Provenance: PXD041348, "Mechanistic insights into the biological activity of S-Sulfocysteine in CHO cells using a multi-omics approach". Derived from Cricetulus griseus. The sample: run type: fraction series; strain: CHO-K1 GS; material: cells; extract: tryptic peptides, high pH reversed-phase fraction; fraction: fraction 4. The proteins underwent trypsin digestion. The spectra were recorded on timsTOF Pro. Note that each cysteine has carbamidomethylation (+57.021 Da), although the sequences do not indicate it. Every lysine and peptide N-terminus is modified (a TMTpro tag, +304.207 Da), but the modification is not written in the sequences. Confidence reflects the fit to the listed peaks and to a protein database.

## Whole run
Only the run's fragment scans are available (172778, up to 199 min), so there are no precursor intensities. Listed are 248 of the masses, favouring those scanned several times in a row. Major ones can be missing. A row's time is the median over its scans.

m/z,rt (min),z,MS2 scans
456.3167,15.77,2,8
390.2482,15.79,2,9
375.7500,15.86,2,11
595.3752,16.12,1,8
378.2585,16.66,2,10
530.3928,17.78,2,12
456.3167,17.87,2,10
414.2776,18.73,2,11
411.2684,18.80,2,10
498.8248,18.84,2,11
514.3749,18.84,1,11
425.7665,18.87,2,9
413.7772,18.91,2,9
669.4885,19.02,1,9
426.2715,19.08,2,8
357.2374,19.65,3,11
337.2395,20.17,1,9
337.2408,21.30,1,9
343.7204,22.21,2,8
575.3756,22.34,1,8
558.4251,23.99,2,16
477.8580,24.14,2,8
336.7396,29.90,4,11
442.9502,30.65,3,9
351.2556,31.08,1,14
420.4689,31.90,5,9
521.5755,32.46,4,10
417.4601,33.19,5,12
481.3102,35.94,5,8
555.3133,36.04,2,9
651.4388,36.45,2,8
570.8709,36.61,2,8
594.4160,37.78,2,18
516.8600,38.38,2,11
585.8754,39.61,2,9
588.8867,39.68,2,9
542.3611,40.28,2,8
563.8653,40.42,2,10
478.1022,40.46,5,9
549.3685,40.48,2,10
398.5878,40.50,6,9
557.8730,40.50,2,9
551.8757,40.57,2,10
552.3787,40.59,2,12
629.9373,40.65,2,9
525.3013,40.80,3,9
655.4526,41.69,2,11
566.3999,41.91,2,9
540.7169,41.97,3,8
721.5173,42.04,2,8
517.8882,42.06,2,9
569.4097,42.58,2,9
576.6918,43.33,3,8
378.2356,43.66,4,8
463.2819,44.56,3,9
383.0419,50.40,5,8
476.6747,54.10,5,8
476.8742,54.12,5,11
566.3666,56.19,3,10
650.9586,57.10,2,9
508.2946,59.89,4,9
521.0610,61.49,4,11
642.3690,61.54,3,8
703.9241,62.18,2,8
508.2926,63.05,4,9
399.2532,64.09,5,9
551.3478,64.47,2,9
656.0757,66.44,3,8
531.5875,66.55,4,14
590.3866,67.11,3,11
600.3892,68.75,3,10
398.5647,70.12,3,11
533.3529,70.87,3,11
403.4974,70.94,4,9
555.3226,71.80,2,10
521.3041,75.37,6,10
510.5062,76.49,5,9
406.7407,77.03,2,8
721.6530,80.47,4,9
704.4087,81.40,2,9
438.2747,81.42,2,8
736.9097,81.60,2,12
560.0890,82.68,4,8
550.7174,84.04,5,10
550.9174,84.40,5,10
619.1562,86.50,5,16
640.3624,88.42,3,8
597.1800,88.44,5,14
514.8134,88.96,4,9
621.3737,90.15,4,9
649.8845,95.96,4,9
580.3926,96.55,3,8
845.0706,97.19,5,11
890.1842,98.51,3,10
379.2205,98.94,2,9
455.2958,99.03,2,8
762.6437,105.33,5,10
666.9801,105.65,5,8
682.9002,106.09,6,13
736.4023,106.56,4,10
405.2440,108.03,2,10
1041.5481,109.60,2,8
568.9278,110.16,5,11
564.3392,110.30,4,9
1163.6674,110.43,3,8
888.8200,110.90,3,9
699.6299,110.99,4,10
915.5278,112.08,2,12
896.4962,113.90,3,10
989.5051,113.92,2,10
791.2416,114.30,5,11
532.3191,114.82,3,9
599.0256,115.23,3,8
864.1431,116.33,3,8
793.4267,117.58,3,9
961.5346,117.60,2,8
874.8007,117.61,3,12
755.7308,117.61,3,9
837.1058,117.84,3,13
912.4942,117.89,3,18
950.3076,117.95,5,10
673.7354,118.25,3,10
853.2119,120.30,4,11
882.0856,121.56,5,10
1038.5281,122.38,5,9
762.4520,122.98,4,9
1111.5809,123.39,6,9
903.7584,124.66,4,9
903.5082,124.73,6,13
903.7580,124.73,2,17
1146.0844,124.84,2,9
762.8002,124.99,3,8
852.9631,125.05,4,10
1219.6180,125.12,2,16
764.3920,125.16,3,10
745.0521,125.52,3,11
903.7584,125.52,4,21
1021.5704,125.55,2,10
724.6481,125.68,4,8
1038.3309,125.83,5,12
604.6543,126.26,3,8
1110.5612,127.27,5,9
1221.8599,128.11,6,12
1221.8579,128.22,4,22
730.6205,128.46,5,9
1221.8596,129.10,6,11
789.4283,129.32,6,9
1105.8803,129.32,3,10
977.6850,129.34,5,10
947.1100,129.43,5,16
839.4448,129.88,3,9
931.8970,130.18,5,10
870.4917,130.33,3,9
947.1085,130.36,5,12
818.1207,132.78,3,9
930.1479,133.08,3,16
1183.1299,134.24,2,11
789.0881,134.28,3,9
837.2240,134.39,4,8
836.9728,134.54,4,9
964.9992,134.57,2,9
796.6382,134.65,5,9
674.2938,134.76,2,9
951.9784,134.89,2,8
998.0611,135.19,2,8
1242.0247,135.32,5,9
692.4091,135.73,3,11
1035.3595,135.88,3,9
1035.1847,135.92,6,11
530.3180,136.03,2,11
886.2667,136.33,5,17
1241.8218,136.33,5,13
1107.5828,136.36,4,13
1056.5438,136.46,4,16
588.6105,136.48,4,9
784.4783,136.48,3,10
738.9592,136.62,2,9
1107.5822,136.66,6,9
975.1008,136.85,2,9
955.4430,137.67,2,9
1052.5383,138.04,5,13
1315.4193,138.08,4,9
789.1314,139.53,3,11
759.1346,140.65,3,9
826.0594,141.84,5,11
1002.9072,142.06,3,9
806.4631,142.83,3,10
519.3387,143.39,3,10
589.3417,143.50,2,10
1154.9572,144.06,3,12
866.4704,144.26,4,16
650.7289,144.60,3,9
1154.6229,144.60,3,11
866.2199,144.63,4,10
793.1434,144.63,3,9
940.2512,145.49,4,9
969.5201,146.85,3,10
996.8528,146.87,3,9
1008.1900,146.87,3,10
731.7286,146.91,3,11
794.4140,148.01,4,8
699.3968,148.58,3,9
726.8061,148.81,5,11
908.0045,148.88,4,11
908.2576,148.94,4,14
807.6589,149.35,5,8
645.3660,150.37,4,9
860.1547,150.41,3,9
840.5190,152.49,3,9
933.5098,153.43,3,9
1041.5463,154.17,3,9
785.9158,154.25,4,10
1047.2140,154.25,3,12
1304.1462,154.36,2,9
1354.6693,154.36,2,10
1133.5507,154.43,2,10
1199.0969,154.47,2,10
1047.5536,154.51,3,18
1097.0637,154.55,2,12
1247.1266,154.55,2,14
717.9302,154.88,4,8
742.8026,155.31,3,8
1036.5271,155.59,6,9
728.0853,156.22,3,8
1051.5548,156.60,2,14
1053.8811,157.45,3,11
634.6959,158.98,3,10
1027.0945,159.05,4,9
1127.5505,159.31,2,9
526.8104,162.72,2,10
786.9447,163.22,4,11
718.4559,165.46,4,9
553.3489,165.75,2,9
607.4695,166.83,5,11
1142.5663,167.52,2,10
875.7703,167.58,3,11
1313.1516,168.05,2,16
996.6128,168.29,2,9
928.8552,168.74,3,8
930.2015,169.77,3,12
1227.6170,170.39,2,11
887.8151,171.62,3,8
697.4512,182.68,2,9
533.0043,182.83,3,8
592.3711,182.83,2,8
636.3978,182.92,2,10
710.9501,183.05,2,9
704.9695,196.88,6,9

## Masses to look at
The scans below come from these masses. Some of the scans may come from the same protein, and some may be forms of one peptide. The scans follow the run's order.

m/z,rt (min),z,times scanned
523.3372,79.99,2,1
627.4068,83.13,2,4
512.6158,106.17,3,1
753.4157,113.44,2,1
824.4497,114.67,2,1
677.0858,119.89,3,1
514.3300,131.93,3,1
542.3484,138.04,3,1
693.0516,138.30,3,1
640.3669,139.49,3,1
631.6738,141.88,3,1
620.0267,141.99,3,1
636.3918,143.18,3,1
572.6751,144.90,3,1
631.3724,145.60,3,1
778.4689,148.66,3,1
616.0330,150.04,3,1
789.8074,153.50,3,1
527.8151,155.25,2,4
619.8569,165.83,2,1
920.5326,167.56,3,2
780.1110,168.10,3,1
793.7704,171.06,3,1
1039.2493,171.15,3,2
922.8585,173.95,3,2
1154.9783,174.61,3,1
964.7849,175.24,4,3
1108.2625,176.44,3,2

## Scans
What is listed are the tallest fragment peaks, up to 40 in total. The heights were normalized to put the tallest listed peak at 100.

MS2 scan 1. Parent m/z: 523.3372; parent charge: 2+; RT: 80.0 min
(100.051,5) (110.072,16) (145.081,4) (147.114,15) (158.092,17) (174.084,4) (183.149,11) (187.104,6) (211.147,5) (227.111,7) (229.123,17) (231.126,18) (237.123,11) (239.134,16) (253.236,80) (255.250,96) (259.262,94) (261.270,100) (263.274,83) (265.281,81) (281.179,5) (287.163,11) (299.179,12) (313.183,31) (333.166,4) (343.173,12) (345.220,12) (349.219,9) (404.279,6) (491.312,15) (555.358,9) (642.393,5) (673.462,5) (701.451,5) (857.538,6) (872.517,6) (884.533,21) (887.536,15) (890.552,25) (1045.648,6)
Identified fragments: -
Sequence: not identified

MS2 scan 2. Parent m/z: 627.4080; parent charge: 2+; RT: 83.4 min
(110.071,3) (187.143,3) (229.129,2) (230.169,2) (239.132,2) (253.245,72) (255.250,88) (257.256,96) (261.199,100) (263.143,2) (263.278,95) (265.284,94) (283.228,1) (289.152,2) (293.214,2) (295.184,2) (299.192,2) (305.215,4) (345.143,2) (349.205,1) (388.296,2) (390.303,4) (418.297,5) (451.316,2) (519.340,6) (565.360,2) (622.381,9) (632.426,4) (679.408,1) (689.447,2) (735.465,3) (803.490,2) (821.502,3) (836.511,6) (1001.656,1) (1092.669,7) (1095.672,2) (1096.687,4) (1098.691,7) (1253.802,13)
Identified fragments: {"451.316": "y1 +K", "565.360": "y3 +GG", "622.381": "y4 +G", "735.465": "y5 +L", "836.511": "y6 +T", "418.297": "b1 +L", "519.340": "b2 +T", "632.426": "b3 +L", "689.447": "b4 +G", "803.490": "b6 +GG", "390.303": "a1", "1253.802": "precursor", "305.215": "intact tag"}
Sequence: LTLGGGK (leaning, 75%); something else (doubtful, 25%)
From: Nesprin-2 (Syne2, A0A9J7G3Y9), if the peptide is right

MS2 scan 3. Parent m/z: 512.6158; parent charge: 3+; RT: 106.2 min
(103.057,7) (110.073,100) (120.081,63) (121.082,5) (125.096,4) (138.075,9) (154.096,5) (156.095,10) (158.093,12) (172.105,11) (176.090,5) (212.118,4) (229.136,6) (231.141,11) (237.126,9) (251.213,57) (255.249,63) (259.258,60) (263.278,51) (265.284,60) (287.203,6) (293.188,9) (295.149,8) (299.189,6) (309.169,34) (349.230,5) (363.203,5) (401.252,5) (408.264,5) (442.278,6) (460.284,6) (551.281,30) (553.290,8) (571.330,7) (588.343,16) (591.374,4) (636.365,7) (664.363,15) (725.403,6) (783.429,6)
Identified fragments: {"460.284": "y4", "588.343": "y5 +Q", "725.403": "y6 +H", "363.203": "y6^2", "551.281": "b2 +MD", "664.363": "b3 +L", "158.093": "y1-NH3", "442.278": "y4-H2O", "408.264": "a1", "636.365": "a3", "110.073": "imm H", "120.081": "imm F"}
Sequence: MDLFHQALTR (confident, 99%)
From: Nesprin-2 (Syne2, A0A9J7G3Y9)

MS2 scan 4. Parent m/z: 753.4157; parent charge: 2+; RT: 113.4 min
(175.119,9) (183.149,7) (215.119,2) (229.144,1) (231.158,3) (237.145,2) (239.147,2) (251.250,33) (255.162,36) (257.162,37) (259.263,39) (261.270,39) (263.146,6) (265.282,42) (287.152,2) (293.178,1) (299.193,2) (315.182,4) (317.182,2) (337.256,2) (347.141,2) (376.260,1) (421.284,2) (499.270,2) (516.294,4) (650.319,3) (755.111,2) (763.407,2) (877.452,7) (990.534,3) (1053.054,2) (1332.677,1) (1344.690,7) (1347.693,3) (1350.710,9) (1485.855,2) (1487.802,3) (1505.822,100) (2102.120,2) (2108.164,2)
Identified fragments: {"175.119": "y1 +R", "516.294": "y4 +PLM", "650.319": "b3 +ANC", "763.407": "b4 +I", "877.452": "b5 +N", "990.534": "b6 +I", "499.270": "y4-NH3", "1505.822": "precursor"}
Sequence: ANCINIPLMR (leaning, 80%); something else (doubtful, 20%)
From: Sideroflexin-1 (H671_3g8534, A0A061ICT4), if the peptide is right

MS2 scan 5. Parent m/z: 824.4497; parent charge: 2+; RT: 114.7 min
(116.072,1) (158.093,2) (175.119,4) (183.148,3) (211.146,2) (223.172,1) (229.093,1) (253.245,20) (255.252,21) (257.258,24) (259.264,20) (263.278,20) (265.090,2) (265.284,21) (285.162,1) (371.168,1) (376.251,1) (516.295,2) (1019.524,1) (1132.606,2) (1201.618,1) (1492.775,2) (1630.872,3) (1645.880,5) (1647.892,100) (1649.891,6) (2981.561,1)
Identified fragments: {"175.119": "y1 +R", "516.295": "y4 +PLM", "1201.618": "y10", "376.251": "b1 +A", "1019.524": "b7", "1132.606": "b8 +I", "158.093": "y1-NH3", "1647.892": "precursor"}
Sequence: AAANCINIPLMR (fairly confident, 90%)
From: Sideroflexin-1 (H671_3g8534, A0A061ICT4)

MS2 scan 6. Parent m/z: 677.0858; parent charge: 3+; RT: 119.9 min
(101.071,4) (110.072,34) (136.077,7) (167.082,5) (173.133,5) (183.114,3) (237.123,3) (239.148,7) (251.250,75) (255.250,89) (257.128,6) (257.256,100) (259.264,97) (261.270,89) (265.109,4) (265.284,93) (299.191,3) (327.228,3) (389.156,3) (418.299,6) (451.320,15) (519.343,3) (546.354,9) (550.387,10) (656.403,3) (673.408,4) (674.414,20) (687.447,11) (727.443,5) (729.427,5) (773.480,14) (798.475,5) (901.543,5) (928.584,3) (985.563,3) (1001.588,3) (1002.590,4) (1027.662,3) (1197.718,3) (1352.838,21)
Identified fragments: {"451.320": "y1 +K", "550.387": "y2 +V", "687.447": "y3 +H", "928.584": "y5 +LQ", "1027.662": "y6 +V", "418.299": "b1 +I", "546.354": "b2 +Q", "674.414": "b3 +Q", "773.480": "b4 +V", "901.543": "b5 +Q", "1002.590": "b6 +T", "798.475": "y4-NH3", "656.403": "b3-H2O", "985.563": "b6-NH3", "1197.718": "b8-NH3", "101.071": "imm Q", "110.072": "imm H"}
Sequence: IQQVQTVLQHVK (confident, 99%)
From: Nesprin-2 (Syne2, A0A9J7G3Y9)

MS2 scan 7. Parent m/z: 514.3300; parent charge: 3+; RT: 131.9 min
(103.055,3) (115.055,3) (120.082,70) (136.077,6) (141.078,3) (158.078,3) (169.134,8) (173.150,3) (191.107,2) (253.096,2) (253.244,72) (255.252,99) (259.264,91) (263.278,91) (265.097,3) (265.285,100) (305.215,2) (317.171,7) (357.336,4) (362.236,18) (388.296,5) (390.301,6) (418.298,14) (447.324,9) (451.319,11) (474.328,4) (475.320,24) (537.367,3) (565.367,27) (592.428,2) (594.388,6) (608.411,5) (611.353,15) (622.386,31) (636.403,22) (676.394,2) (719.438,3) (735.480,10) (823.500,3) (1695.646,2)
Identified fragments: {"451.319": "y1 +K", "418.298": "b1 +L", "565.367": "b2 +F", "636.403": "b3 +A", "676.394": "y4-NH3", "390.301": "a1", "537.367": "a2", "608.411": "a3", "120.082": "imm F", "305.215": "intact tag"}
Sequence: LFAVIGNAK (leaning, 65%); something else (doubtful, 35%)
From: Nesprin-2 (Syne2, A0A9J7G3Y9), if the peptide is right

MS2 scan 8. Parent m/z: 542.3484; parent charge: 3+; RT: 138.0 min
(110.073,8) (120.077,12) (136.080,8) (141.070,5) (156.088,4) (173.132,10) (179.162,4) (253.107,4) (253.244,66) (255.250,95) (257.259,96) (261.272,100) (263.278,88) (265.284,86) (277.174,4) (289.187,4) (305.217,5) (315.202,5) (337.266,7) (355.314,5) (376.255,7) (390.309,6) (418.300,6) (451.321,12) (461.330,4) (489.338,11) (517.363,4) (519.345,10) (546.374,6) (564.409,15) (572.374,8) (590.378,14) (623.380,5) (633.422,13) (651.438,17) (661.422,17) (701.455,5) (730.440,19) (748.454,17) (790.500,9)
Identified fragments: {"451.321": "y1 +K", "564.409": "y2 +I", "651.438": "y3 +S", "376.255": "b1 +A", "489.338": "b2 +L", "661.422": "b4 +TA", "748.454": "b5 +S", "633.422": "y3-H2O", "572.374": "b3-H2O", "730.440": "b5-H2O", "305.217": "intact tag"}
Sequence: ALTASLLSIK (fairly confident, 90%)
From: Nesprin-2 (Syne2, A0A9J7G3Y9)

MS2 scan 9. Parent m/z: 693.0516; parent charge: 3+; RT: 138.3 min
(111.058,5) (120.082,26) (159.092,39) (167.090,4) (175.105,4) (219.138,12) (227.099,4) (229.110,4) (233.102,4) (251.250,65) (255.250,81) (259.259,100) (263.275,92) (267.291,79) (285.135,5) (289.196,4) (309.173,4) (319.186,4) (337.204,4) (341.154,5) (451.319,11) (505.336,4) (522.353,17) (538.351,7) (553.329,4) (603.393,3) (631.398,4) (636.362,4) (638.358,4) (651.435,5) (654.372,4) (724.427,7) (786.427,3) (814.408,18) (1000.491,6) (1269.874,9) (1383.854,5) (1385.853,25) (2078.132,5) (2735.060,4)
Identified fragments: {"451.319": "y1 +K", "522.353": "y2 +A", "553.329": "b2 +TF", "654.372": "b3 +T", "814.408": "b4 +C", "1000.491": "b5 +W", "505.336": "y2-NH3", "636.362": "b3-H2O", "120.082": "imm F", "159.092": "imm W"}
Sequence: TFTCWINSQLAK (confident, 99%)
From: Nesprin-2 (Syne2, A0A9J7G3Y9)

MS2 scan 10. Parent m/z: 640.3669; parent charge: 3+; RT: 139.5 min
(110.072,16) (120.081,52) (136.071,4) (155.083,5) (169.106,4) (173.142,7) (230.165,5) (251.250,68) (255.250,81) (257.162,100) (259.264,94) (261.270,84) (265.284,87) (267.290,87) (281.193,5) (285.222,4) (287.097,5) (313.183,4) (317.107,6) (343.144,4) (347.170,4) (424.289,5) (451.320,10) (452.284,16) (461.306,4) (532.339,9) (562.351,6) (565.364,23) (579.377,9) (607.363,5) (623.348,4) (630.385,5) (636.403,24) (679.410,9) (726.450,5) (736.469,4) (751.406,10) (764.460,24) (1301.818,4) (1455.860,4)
Identified fragments: {"451.320": "y1 +K", "579.377": "y2 +Q", "726.450": "y3 +F", "452.284": "b1 +F", "565.364": "b2 +L", "636.403": "b3 +A", "764.460": "b4 +Q", "562.351": "y2-NH3", "424.289": "a1", "736.469": "a4", "120.081": "imm F"}
Sequence: FLAQLDNSFQK (confident, 99%)
From: Nesprin-2 (Syne2, A0A9J7G3Y9)

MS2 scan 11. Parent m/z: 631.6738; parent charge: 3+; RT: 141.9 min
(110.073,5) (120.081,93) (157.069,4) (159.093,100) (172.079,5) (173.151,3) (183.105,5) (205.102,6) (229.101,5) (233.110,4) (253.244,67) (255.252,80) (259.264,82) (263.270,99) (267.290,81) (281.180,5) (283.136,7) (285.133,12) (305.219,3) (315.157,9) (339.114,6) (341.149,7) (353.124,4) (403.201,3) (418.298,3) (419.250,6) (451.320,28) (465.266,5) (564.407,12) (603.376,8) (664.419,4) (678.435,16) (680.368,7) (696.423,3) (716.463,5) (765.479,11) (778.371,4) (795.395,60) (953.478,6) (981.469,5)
Identified fragments: {"451.320": "y1 +K", "564.407": "y2 +I", "678.435": "y3 +N", "765.479": "y4 +S", "419.250": "b1 +N", "680.368": "b3 +FN", "795.395": "b4 +D", "981.469": "b5 +W", "778.371": "b4-NH3", "953.478": "a5", "120.081": "imm F", "159.093": "imm W"}
Sequence: NFNDWFSNIK (confident, 99%)
From: Nesprin-2 (Syne2, A0A9J7G3Y9)

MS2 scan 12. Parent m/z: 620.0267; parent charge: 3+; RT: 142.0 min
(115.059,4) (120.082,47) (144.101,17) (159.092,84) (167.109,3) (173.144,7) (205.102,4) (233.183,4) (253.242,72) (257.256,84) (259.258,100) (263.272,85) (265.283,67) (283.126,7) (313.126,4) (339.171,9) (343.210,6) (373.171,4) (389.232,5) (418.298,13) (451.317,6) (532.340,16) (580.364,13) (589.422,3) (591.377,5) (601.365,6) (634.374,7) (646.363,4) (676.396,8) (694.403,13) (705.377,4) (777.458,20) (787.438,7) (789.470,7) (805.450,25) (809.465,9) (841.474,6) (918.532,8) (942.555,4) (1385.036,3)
Identified fragments: {"451.317": "y1 +K", "580.364": "y2 +E", "694.403": "y3 +N", "841.474": "y4 +F", "418.298": "b1 +L", "532.340": "b2 +N", "805.450": "b4 +SW", "918.532": "b5 +I", "676.396": "y3-H2O", "601.365": "b3-H2O", "787.438": "b4-H2O", "591.377": "a3", "777.458": "a4", "120.082": "imm F", "159.092": "imm W"}
Sequence: LNSWIVFNEK (confident, 99%)
From: Nesprin-2 (Syne2, A0A9J7G3Y9)

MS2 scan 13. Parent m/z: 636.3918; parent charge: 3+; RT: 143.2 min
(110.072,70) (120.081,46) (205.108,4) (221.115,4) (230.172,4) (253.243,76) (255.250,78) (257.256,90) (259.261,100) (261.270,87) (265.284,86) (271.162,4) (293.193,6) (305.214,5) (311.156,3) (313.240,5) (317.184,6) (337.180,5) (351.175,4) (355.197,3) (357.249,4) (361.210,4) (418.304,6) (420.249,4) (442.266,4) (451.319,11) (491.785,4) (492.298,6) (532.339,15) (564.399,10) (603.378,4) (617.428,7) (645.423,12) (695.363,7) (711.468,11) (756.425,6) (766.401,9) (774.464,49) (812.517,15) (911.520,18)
Identified fragments: {"451.319": "y1 +K", "564.399": "y2 +L", "711.468": "y3 +F", "812.517": "y4 +T", "532.339": "b2 +IN", "645.423": "b3 +I", "774.464": "b4 +E", "911.520": "b5 +H", "491.785": "b6^2 +A", "617.428": "a3", "110.072": "imm H", "120.081": "imm F", "305.214": "intact tag"}
Sequence: INIEHALTFLK (confident, 99%)
From: Nesprin-2 (Syne2, A0A9J7G3Y9)

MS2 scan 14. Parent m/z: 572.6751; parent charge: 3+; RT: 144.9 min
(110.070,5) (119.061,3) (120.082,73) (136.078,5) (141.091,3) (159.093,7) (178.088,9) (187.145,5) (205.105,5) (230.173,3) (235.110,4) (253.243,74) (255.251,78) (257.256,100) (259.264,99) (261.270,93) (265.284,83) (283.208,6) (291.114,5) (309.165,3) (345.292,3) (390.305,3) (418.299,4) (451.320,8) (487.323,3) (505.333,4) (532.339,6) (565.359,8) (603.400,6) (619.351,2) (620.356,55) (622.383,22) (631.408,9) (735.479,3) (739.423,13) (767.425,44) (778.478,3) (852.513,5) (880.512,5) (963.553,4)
Identified fragments: {"451.320": "y1 +K", "565.359": "y3 +GG", "622.383": "y4 +G", "735.479": "y5 +L", "418.299": "b1 +L", "505.333": "b2 +S", "620.356": "b3 +D", "767.425": "b4 +F", "880.512": "b5 +L", "487.323": "b2-H2O", "963.553": "b6-H2O", "390.305": "a1", "852.513": "a5", "120.082": "imm F"}
Sequence: LSDFLTLGGGK (confident, 98%)
From: Nesprin-2 (Syne2, A0A9J7G3Y9)

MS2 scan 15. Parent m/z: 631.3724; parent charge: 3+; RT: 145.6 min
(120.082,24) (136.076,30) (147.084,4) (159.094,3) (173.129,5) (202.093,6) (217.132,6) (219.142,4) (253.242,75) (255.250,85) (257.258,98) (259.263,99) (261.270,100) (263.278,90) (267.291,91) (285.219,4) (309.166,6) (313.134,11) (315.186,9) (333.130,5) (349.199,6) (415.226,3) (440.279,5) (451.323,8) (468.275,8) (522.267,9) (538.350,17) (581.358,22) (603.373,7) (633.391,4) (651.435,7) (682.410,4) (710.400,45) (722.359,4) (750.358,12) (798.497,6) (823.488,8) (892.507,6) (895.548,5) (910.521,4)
Identified fragments: {"451.323": "y1 +K", "538.350": "y2 +S", "651.435": "y3 +L", "798.497": "y4 +F", "895.548": "y5 +P", "468.275": "b1 +Y", "581.358": "b2 +L", "710.400": "b3 +E", "823.488": "b4 +L", "910.521": "b5 +S", "892.507": "b5-H2O", "440.279": "a1", "682.410": "a3", "120.082": "imm F", "136.076": "imm Y"}
Sequence: YLELSSPFLSK (confident, 99%)
From: Nesprin-2 (Syne2, A0A9J7G3Y9)

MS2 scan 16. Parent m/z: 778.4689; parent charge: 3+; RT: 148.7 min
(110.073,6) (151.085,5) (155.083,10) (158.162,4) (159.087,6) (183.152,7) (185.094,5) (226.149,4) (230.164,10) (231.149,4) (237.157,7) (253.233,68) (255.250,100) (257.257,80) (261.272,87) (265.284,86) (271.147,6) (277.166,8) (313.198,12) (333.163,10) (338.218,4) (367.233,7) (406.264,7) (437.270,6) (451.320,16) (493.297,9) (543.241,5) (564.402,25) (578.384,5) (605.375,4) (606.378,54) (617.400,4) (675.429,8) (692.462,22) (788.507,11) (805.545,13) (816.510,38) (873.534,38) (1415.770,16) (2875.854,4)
Identified fragments: {"451.320": "y1 +K", "564.402": "y2 +I", "692.462": "y3 +Q", "805.545": "y4 +L", "406.264": "b1 +T", "493.297": "b2 +S", "606.378": "b3 +L", "816.510": "b5 +PL", "873.534": "b6 +G", "1415.770": "b11", "675.429": "y3-NH3", "338.218": "y3-NH3^2", "578.384": "a3", "543.241": "internal PSTQE"}
Sequence: TSLPLGPSTQELLQIK (confident, 99%)
From: HAUS augmin-like complex subunit 5 isoform X2 (Haus5, A0A9J7GHF4)

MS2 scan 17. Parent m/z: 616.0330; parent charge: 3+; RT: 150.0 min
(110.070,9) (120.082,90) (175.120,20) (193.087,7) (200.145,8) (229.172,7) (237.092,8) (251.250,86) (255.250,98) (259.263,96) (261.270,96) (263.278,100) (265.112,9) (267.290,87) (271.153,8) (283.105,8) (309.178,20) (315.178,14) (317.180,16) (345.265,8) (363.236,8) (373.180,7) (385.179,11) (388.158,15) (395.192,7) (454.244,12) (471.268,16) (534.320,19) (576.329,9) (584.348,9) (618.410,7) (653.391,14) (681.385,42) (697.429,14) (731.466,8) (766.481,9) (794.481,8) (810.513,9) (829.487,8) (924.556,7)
Identified fragments: {"175.120": "y1 +R", "471.268": "y4 +PQA", "584.348": "y5 +I", "697.429": "y6 +L", "810.513": "y7 +L", "924.556": "y8 +N", "534.320": "b2 +TQ", "681.385": "b3 +F", "794.481": "b4 +L", "454.244": "y4-NH3", "653.391": "a3", "120.082": "imm F"}
Sequence: TQFLQNLLIPQAR (confident, 99%)
From: HAUS augmin-like complex subunit 5 isoform X2 (Haus5, A0A9J7GHF4)

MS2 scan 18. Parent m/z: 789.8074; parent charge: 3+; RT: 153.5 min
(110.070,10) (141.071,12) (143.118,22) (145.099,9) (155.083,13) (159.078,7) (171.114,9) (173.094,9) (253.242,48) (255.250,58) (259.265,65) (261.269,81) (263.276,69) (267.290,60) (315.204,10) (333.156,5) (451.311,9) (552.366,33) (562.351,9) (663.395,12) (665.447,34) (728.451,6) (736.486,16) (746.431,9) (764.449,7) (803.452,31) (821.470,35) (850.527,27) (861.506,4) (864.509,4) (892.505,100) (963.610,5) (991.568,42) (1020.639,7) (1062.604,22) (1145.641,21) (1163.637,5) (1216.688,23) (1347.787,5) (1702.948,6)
Identified fragments: {"451.311": "y1 +K", "552.366": "y2 +T", "665.447": "y3 +L", "736.486": "y4 +A", "850.527": "y5 +N", "963.610": "y6 +L", "1020.639": "y7 +G", "562.351": "b3 +VSA", "663.395": "b4 +T", "764.449": "b5 +T", "821.470": "b6 +G", "892.505": "b7 +A", "991.568": "b8 +V", "1062.604": "b9 +A", "1163.637": "b10 +T", "1347.787": "b12 +AL", "1702.948": "b16", "746.431": "b5-H2O", "803.452": "b6-H2O", "1145.641": "b10-H2O", "1216.688": "b11-H2O", "864.509": "a7"}
Sequence: VSATTGAVATALGLNALTK (confident, 99%)
From: Sideroflexin-1 (H671_3g8534, A0A061ICT4)

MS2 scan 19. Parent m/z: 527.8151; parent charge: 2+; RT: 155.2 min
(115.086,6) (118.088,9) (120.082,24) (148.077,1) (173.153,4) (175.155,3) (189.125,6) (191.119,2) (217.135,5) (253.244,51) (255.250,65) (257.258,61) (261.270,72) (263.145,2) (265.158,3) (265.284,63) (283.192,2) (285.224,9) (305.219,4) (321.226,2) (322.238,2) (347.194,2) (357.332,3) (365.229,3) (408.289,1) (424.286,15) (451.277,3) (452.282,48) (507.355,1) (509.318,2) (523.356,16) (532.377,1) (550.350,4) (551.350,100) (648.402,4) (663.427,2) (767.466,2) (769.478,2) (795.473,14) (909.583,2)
Identified fragments: {"118.088": "y1 +V", "189.125": "y2 +A", "452.282": "b1 +F", "551.350": "b2 +V", "648.402": "b3 +P", "795.473": "b4 +F", "424.286": "a1", "523.356": "a2", "120.082": "imm F"}
Sequence: FVPFAAV (confident, 98%)
From: Sideroflexin-1 (H671_3g8534, A0A061ICT4)

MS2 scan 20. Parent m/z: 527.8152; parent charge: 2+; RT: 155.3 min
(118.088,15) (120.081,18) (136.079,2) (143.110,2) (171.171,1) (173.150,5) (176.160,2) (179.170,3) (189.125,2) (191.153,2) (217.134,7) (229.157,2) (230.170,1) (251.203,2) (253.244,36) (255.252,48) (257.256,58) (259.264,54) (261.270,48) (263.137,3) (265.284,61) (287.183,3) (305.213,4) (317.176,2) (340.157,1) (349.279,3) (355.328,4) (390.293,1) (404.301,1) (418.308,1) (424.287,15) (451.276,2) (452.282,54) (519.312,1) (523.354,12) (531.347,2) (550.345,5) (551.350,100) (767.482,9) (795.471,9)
The same precursor as scan 19 and at about the same time. Shared peaks include scan 19's b1, b2, b4, y1 and y2.
Identified fragments: {"118.088": "y1 +V", "189.125": "y2 +A", "452.282": "b1 +F", "551.350": "b2 +V", "795.471": "b4 +PF", "424.287": "a1", "523.354": "a2", "120.081": "imm F", "305.213": "intact tag"}
Sequence: FVPFAAV (fairly confident, 95%)
From: Sideroflexin-1 (H671_3g8534, A0A061ICT4)

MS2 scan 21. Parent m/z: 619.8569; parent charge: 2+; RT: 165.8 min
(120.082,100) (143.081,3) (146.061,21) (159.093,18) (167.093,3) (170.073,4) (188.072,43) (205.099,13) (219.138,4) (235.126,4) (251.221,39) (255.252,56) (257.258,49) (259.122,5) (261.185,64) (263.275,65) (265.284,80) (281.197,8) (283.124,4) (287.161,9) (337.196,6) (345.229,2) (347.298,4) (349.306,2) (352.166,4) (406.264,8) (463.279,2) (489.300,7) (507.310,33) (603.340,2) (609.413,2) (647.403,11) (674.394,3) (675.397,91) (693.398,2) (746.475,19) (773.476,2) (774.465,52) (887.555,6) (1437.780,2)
Identified fragments: {"205.099": "y1 +W", "352.166": "y2 +F", "406.264": "b1 +T", "507.310": "b2 +T", "675.397": "b4 +PA", "774.465": "b5 +V", "887.555": "b6 +L", "489.300": "b2-H2O", "647.403": "a4", "746.475": "a5", "120.082": "imm F", "159.093": "imm W"}
Sequence: TTPAVLFW (confident, 99%)
From: Sideroflexin-1 (H671_3g8534, A0A061ICT4)

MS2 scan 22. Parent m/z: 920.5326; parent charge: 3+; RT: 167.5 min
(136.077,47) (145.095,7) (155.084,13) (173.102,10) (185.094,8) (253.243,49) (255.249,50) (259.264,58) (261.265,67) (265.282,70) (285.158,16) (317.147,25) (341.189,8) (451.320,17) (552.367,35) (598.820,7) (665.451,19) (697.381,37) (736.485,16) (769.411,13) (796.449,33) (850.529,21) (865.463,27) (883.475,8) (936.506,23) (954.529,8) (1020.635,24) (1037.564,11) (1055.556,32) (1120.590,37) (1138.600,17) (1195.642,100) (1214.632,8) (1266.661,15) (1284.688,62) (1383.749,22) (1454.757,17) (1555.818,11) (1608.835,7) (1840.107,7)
Against scan 18, the neutral mass is about 392.18 Da heavier. The peaks in common include scan 18's y1, y2, y3, y4, y5 and y7. Moved by the same mass: scan 18's b3 to 954.529 (b7 here), b4 to 1055.556 (b8 here), b7 to 1284.688 (b11 here), b8 to 1383.749 (b12 here), b9 to 1454.757 (b13 here).
Identified fragments: {"451.320": "y1 +K", "552.367": "y2 +T", "665.451": "y3 +L", "736.485": "y4 +A", "850.529": "y5 +N", "1020.635": "y7 +GL", "697.381": "b4", "796.449": "b5 +V", "883.475": "b6 +S", "954.529": "b7 +A", "1055.556": "b8 +T", "1284.688": "b11 +TGA", "1383.749": "b12 +V", "1454.757": "b13 +A", "1555.818": "b14 +T", "865.463": "b6-H2O", "936.506": "b7-H2O", "1037.564": "b8-H2O", "1138.600": "b9-H2O", "1195.642": "b10-H2O", "1266.661": "b11-H2O", "1608.835": "b15-H2O", "136.077": "imm Y"}
Sequence: GTAYVSATTGAVATALGLNALTK (confident, 99%)
From: Sideroflexin-1 (H671_3g8534, A0A061ICT4)

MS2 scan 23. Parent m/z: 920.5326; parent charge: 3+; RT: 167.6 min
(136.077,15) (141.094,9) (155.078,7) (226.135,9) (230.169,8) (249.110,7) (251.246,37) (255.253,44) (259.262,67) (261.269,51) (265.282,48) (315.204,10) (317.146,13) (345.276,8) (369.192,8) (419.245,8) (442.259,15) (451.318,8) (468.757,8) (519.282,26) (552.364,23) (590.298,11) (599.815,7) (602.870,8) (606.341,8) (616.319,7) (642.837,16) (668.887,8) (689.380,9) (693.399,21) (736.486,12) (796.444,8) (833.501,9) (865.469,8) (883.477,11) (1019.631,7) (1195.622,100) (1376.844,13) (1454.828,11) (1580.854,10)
The same precursor as scan 22 and at about the same time. The peaks in common include that scan's b5, b6, y1, y2 and y4.
Identified fragments: {"451.318": "y1 +K", "552.364": "y2 +T", "736.486": "y4 +AL", "602.870": "y9^2", "1376.844": "y11 +AT", "796.444": "b5", "883.477": "b6 +S", "833.501": "y5-NH3", "865.469": "b6-H2O", "1195.622": "b10-H2O", "136.077": "imm Y"}
Sequence: GTAYVSATTGAVATALGLNALTK (fairly confident, 90%)
From: Sideroflexin-1 (H671_3g8534, A0A061ICT4)

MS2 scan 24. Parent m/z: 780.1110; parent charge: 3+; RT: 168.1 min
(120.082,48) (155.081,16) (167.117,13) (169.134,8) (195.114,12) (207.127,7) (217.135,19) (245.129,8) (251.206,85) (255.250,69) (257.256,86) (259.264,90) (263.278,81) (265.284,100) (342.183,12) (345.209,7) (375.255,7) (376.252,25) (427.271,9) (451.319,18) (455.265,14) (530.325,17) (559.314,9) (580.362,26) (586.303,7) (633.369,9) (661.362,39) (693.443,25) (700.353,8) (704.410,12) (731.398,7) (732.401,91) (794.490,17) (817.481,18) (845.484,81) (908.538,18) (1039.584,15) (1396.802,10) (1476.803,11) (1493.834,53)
Identified fragments: {"451.319": "y1 +K", "580.362": "y2 +E", "693.443": "y3 +L", "794.490": "y4 +T", "908.538": "y5 +N", "1396.802": "y9", "1493.834": "y10 +P", "376.252": "b1 +A", "530.325": "b3 +PG", "661.362": "b4 +M", "732.401": "b5 +A", "845.484": "b6 +I", "1039.584": "b8 +PP", "1476.803": "y10-NH3", "633.369": "a4", "704.410": "a5", "155.081": "internal PG", "167.117": "internal PP-CO", "195.114": "internal PP", "217.135": "internal PF-CO", "245.129": "internal PF", "342.183": "internal PPF", "455.265": "internal IPPF", "586.303": "internal PPFIM", "120.082": "imm F"}
Sequence: APGMAIPPFIMNTLEK (confident, 99%)
From: Sideroflexin-1 (H671_3g8534, A0A061ICT4)

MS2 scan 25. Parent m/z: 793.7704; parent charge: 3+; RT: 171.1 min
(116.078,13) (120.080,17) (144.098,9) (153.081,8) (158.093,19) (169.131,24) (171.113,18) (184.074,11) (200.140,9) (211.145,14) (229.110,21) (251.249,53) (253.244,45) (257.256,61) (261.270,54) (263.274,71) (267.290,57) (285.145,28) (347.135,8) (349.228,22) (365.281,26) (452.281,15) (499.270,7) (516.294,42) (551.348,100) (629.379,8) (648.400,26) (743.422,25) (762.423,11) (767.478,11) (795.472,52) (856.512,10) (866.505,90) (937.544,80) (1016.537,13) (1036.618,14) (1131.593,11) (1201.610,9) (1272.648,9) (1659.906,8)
Against scan 20, this peptide measures about 1324.67 Da heavier. Recurring here: that scan's b1, b2 and b4.
Identified fragments: {"516.294": "y4", "629.379": "y5 +I", "743.422": "y6 +N", "856.512": "y7 +I", "1016.537": "y8 +C", "1201.610": "y10 +AN", "1272.648": "y11 +A", "452.281": "b1 +F", "551.348": "b2 +V", "648.400": "b3 +P", "795.472": "b4 +F", "866.505": "b5 +A", "937.544": "b6 +A", "1036.618": "b7 +V", "158.093": "y1-NH3", "499.270": "y4-NH3", "767.478": "a4", "171.113": "internal AV", "211.145": "internal IP", "120.080": "imm F"}
Sequence: FVPFAAVAAANCINIPLMR (confident, 99%)
From: Sideroflexin-1 (H671_3g8534, A0A061ICT4)

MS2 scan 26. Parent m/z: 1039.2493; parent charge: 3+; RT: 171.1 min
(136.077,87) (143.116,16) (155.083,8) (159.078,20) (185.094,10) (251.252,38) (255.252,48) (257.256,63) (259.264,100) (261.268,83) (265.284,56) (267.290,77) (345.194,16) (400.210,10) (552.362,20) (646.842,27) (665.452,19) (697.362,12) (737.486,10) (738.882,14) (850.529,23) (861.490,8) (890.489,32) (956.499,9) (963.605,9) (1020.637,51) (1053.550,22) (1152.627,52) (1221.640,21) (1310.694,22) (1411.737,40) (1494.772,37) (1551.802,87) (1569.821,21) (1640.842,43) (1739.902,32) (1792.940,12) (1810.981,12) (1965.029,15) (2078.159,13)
Against scan 22, this peptide measures about 356.15 Da heavier. Shared peaks include scan 22's y2, y3, y5 and y7. Shifted by that mass: scan 22's b4 to 1053.550 (b7 here), b7 to 1310.694 (b10 here), b8 to 1411.737 (b11 here), b11 to 1640.842 (b14 here), b12 to 1739.902 (b15 here).
Identified fragments: {"552.362": "y2 +TK", "665.452": "y3 +L", "850.529": "y5 +NA", "963.605": "y6 +L", "1020.637": "y7 +G", "890.489": "b6", "1053.550": "b7 +Y", "1152.627": "b8 +V", "1310.694": "b10 +SA", "1411.737": "b11 +T", "1569.821": "b13 +TG", "1640.842": "b14 +A", "1739.902": "b15 +V", "1221.640": "b9-H2O", "1494.772": "b12-H2O", "1551.802": "b13-H2O", "1792.940": "b16-H2O", "1965.029": "b18-H2O", "159.078": "internal GT", "136.077": "imm Y"}
Sequence: NELGTAYVSATTGAVATALGLNALTK (confident, 99%)
From: Sideroflexin-1 (H671_3g8534, A0A061ICT4)

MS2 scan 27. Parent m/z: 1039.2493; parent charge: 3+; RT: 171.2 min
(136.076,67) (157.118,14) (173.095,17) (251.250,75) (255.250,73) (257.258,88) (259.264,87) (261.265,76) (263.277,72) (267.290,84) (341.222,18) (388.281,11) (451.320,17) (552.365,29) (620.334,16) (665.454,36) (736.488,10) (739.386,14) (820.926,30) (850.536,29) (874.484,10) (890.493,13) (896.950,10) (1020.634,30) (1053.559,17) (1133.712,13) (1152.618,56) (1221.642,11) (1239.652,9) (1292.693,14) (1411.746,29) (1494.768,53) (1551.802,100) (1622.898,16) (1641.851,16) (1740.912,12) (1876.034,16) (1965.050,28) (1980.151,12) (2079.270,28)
Same precursor as scan 26 and at about the same time. Shared peaks include scan 26's b6, b7, b8, b11, y2, y3, y5 and y7.
Identified fragments: {"451.320": "y1 +K", "552.365": "y2 +T", "665.454": "y3 +L", "736.488": "y4 +A", "850.536": "y5 +N", "1020.634": "y7 +GL", "1133.712": "y8 +L", "890.493": "b6", "1053.559": "b7 +Y", "1152.618": "b8 +V", "1239.652": "b9 +S", "1411.746": "b11 +AT", "1221.642": "b9-H2O", "1292.693": "b10-H2O", "1494.768": "b12-H2O", "1551.802": "b13-H2O", "1965.050": "b18-H2O", "136.076": "imm Y"}
Sequence: NELGTAYVSATTGAVATALGLNALTK (fairly confident, 90%)
From: Sideroflexin-1 (H671_3g8534, A0A061ICT4)

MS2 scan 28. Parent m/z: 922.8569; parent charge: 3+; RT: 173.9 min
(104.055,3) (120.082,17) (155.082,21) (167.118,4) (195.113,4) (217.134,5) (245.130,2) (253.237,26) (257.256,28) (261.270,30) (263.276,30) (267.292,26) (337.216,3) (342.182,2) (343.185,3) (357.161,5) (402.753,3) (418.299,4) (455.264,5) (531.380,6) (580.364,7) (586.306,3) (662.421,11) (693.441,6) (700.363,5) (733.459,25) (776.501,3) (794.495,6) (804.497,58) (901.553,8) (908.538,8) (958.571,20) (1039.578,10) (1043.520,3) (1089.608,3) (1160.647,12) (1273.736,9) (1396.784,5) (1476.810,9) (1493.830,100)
Against scan 24, the neutral mass is about 428.24 Da heavier. The peaks in common include that scan's y2, y3, y4, y5, y9 and y10. Moved by the same mass: scan 24's b1 to 804.497 (b5 here), b3 to 958.571 (b7 here), b4 to 1089.608 (b8 here), b5 to 1160.647 (b9 here), b6 to 1273.736 (b10 here).
Identified fragments: {"580.364": "y2 +EK", "693.441": "y3 +L", "794.495": "y4 +T", "908.538": "y5 +N", "1039.578": "y6 +M", "1396.784": "y9 +PFI", "1493.830": "y10 +P", "418.299": "b1 +I", "531.380": "b2 +L", "662.421": "b3 +M", "733.459": "b4 +A", "804.497": "b5 +A", "901.553": "b6 +P", "958.571": "b7 +G", "1089.608": "b8 +M", "1160.647": "b9 +A", "1273.736": "b10 +I", "1476.810": "y10-NH3", "776.501": "a5", "155.082": "internal PG", "167.118": "internal PP-CO", "195.113": "internal PP", "245.130": "internal LM", "342.182": "internal PPF", "357.161": "internal APGM", "455.264": "internal IPPF", "586.306": "internal PPFIM", "104.055": "imm M", "120.082": "imm F"}
Sequence: ILMAAPGMAIPPFIMNTLEK (confident, 99%)
From: Sideroflexin-1 (H671_3g8534, A0A061ICT4)

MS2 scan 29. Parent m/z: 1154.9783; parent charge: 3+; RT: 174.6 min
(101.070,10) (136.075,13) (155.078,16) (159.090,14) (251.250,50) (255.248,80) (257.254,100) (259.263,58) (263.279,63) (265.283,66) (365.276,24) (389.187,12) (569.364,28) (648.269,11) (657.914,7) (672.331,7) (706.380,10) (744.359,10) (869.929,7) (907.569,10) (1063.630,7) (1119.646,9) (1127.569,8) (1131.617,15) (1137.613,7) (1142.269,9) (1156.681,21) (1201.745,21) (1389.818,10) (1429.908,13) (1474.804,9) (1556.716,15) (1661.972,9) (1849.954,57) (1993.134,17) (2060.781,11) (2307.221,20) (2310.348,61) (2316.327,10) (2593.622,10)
Identified fragments: {"1201.745": "y8", "657.914": "y9^2 +L", "1119.646": "b7", "1849.954": "b14", "101.070": "imm Q"}
Sequence: FQQLANINMSGNNLADILPLALQDLK (tentative, 60%); something else (tentative, 40%)
From: Nesprin-2 (Syne2, A0A9J7G3Y9), if the peptide is right

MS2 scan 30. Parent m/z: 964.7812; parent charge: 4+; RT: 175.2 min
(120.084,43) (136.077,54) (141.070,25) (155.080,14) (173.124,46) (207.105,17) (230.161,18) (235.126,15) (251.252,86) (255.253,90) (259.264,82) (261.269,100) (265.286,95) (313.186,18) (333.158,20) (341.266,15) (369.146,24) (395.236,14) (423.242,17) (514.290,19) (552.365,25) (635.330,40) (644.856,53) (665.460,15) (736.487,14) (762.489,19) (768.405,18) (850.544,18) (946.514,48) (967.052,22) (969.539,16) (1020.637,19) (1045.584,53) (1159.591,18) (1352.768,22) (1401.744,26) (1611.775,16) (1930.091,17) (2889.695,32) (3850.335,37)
Against scan 26, this peptide measures about 740.37 Da heavier. Recurring here: scan 26's y2, y3 and y7.
Identified fragments: {"552.365": "y2 +TK", "665.460": "y3 +L", "736.487": "y4 +A", "1020.637": "y7 +GLN", "635.330": "b4", "946.514": "b7 +PLT", "1045.584": "b8 +V", "1401.744": "b11 +NEL", "136.077": "imm Y"}
Sequence: SGDAPLTVNELGTAYVSATTGAVATALGLNALTK (fairly confident, 90%)
From: Sideroflexin-1 (H671_3g8534, A0A061ICT4)

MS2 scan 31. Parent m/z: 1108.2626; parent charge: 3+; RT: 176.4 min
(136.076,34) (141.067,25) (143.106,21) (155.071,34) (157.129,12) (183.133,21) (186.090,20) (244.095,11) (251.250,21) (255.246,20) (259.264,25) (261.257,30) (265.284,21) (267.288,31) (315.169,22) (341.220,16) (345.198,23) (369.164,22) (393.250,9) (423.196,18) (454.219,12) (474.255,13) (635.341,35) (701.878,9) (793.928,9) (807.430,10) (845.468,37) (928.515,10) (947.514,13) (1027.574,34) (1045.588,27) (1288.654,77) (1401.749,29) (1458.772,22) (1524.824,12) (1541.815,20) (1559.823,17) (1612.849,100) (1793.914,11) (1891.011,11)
Against scan 30, the neutral mass is about 533.33 Da lighter. Recurring here: that scan's b4, b8 and b11.
Identified fragments: {"635.341": "b4", "845.468": "b6 +PL", "1045.588": "b8 +TV", "1288.654": "b10 +NE", "1401.749": "b11 +L", "1458.772": "b12 +G", "1559.823": "b13 +T", "1793.914": "b15 +AY", "928.515": "b7-H2O", "1027.574": "b8-H2O", "1541.815": "b13-H2O", "1612.849": "b14-H2O", "136.076": "imm Y"}
Sequence: SGDAPLTVNELGTAYVSATTGAVATALGLNAL (fairly confident, 90%)
From: Sideroflexin-1 (H671_3g8534, A0A061ICT4)

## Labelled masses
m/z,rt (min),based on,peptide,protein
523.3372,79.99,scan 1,unassigned,-
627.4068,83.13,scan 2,LTLGGGK (uncertain),"Syne2, if the peptide is right"
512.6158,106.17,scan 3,MDLFHQALTR,Syne2
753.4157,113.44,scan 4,ANCINIPLMR (uncertain),"Sideroflexin-1 (A0A061ICT4), if the peptide is right"
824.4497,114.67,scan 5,AAANCINIPLMR,Sideroflexin-1 (A0A061ICT4)
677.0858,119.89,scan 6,IQQVQTVLQHVK,Syne2
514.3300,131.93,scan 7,LFAVIGNAK (uncertain),"Syne2, if the peptide is right"
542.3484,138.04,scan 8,ALTASLLSIK,Syne2
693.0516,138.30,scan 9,TFTCWINSQLAK,Syne2
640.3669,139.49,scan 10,FLAQLDNSFQK,Syne2
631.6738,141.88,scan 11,NFNDWFSNIK,Syne2
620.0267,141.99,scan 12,LNSWIVFNEK,Syne2
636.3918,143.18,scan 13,INIEHALTFLK,Syne2
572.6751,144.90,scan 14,LSDFLTLGGGK,Syne2
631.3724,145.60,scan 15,YLELSSPFLSK,Syne2
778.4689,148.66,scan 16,TSLPLGPSTQELLQIK,Haus5
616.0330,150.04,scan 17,TQFLQNLLIPQAR,Haus5
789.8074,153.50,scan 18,VSATTGAVATALGLNALTK,Sideroflexin-1 (A0A061ICT4)
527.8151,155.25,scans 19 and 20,FVPFAAV,Sideroflexin-1 (A0A061ICT4)
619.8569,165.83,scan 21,TTPAVLFW,Sideroflexin-1 (A0A061ICT4)
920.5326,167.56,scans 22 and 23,GTAYVSATTGAVATALGLNALTK,Sideroflexin-1 (A0A061ICT4)
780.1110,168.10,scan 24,APGMAIPPFIMNTLEK,Sideroflexin-1 (A0A061ICT4)
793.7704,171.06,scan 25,FVPFAAVAAANCINIPLMR,Sideroflexin-1 (A0A061ICT4)
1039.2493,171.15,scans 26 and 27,NELGTAYVSATTGAVATALGLNALTK,Sideroflexin-1 (A0A061ICT4)
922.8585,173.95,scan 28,ILMAAPGMAIPPFIMNTLEK,Sideroflexin-1 (A0A061ICT4)
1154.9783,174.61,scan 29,FQQLANINMSGNNLADILPLALQDLK (uncertain),"Syne2, if the peptide is right"
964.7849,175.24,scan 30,SGDAPLTVNELGTAYVSATTGAVATALGLNALTK,Sideroflexin-1 (A0A061ICT4)
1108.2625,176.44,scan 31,SGDAPLTVNELGTAYVSATTGAVATALGLNAL,Sideroflexin-1 (A0A061ICT4)

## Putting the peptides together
- Scans 3, 6, 8, 9, 10, 11, 12, 13, 14 and 15: 10 peptides of Nesprin-2 (Syne2, A0A9J7G3Y9). These scans cover residues 36-47, 92-102, 533-543, 1843-1852, 1875-1885, 1888-1899, 1973-1982, 3403-3412, 4724-4734 and 5914-5923 of its 6911 residues. Scans 2, 7 and 29 may belong here too.
- Scans 5, 18, 19, 20, 21, 22, 23, 24, 25, 26, 27, 28, 30 and 31: 11 peptides of Sideroflexin-1 (H671_3g8534, A0A061ICT4). These scans cover residues 350-357, 374-407, 416-434 and 471-490 of its 559 residues. Scan 4 may belong here too.
- Scans 16 and 17: 2 peptides of HAUS augmin-like complex subunit 5 isoform X2 (Haus5, A0A9J7GHF4). These scans cover residues 197-209 and 542-557 of its 634 residues.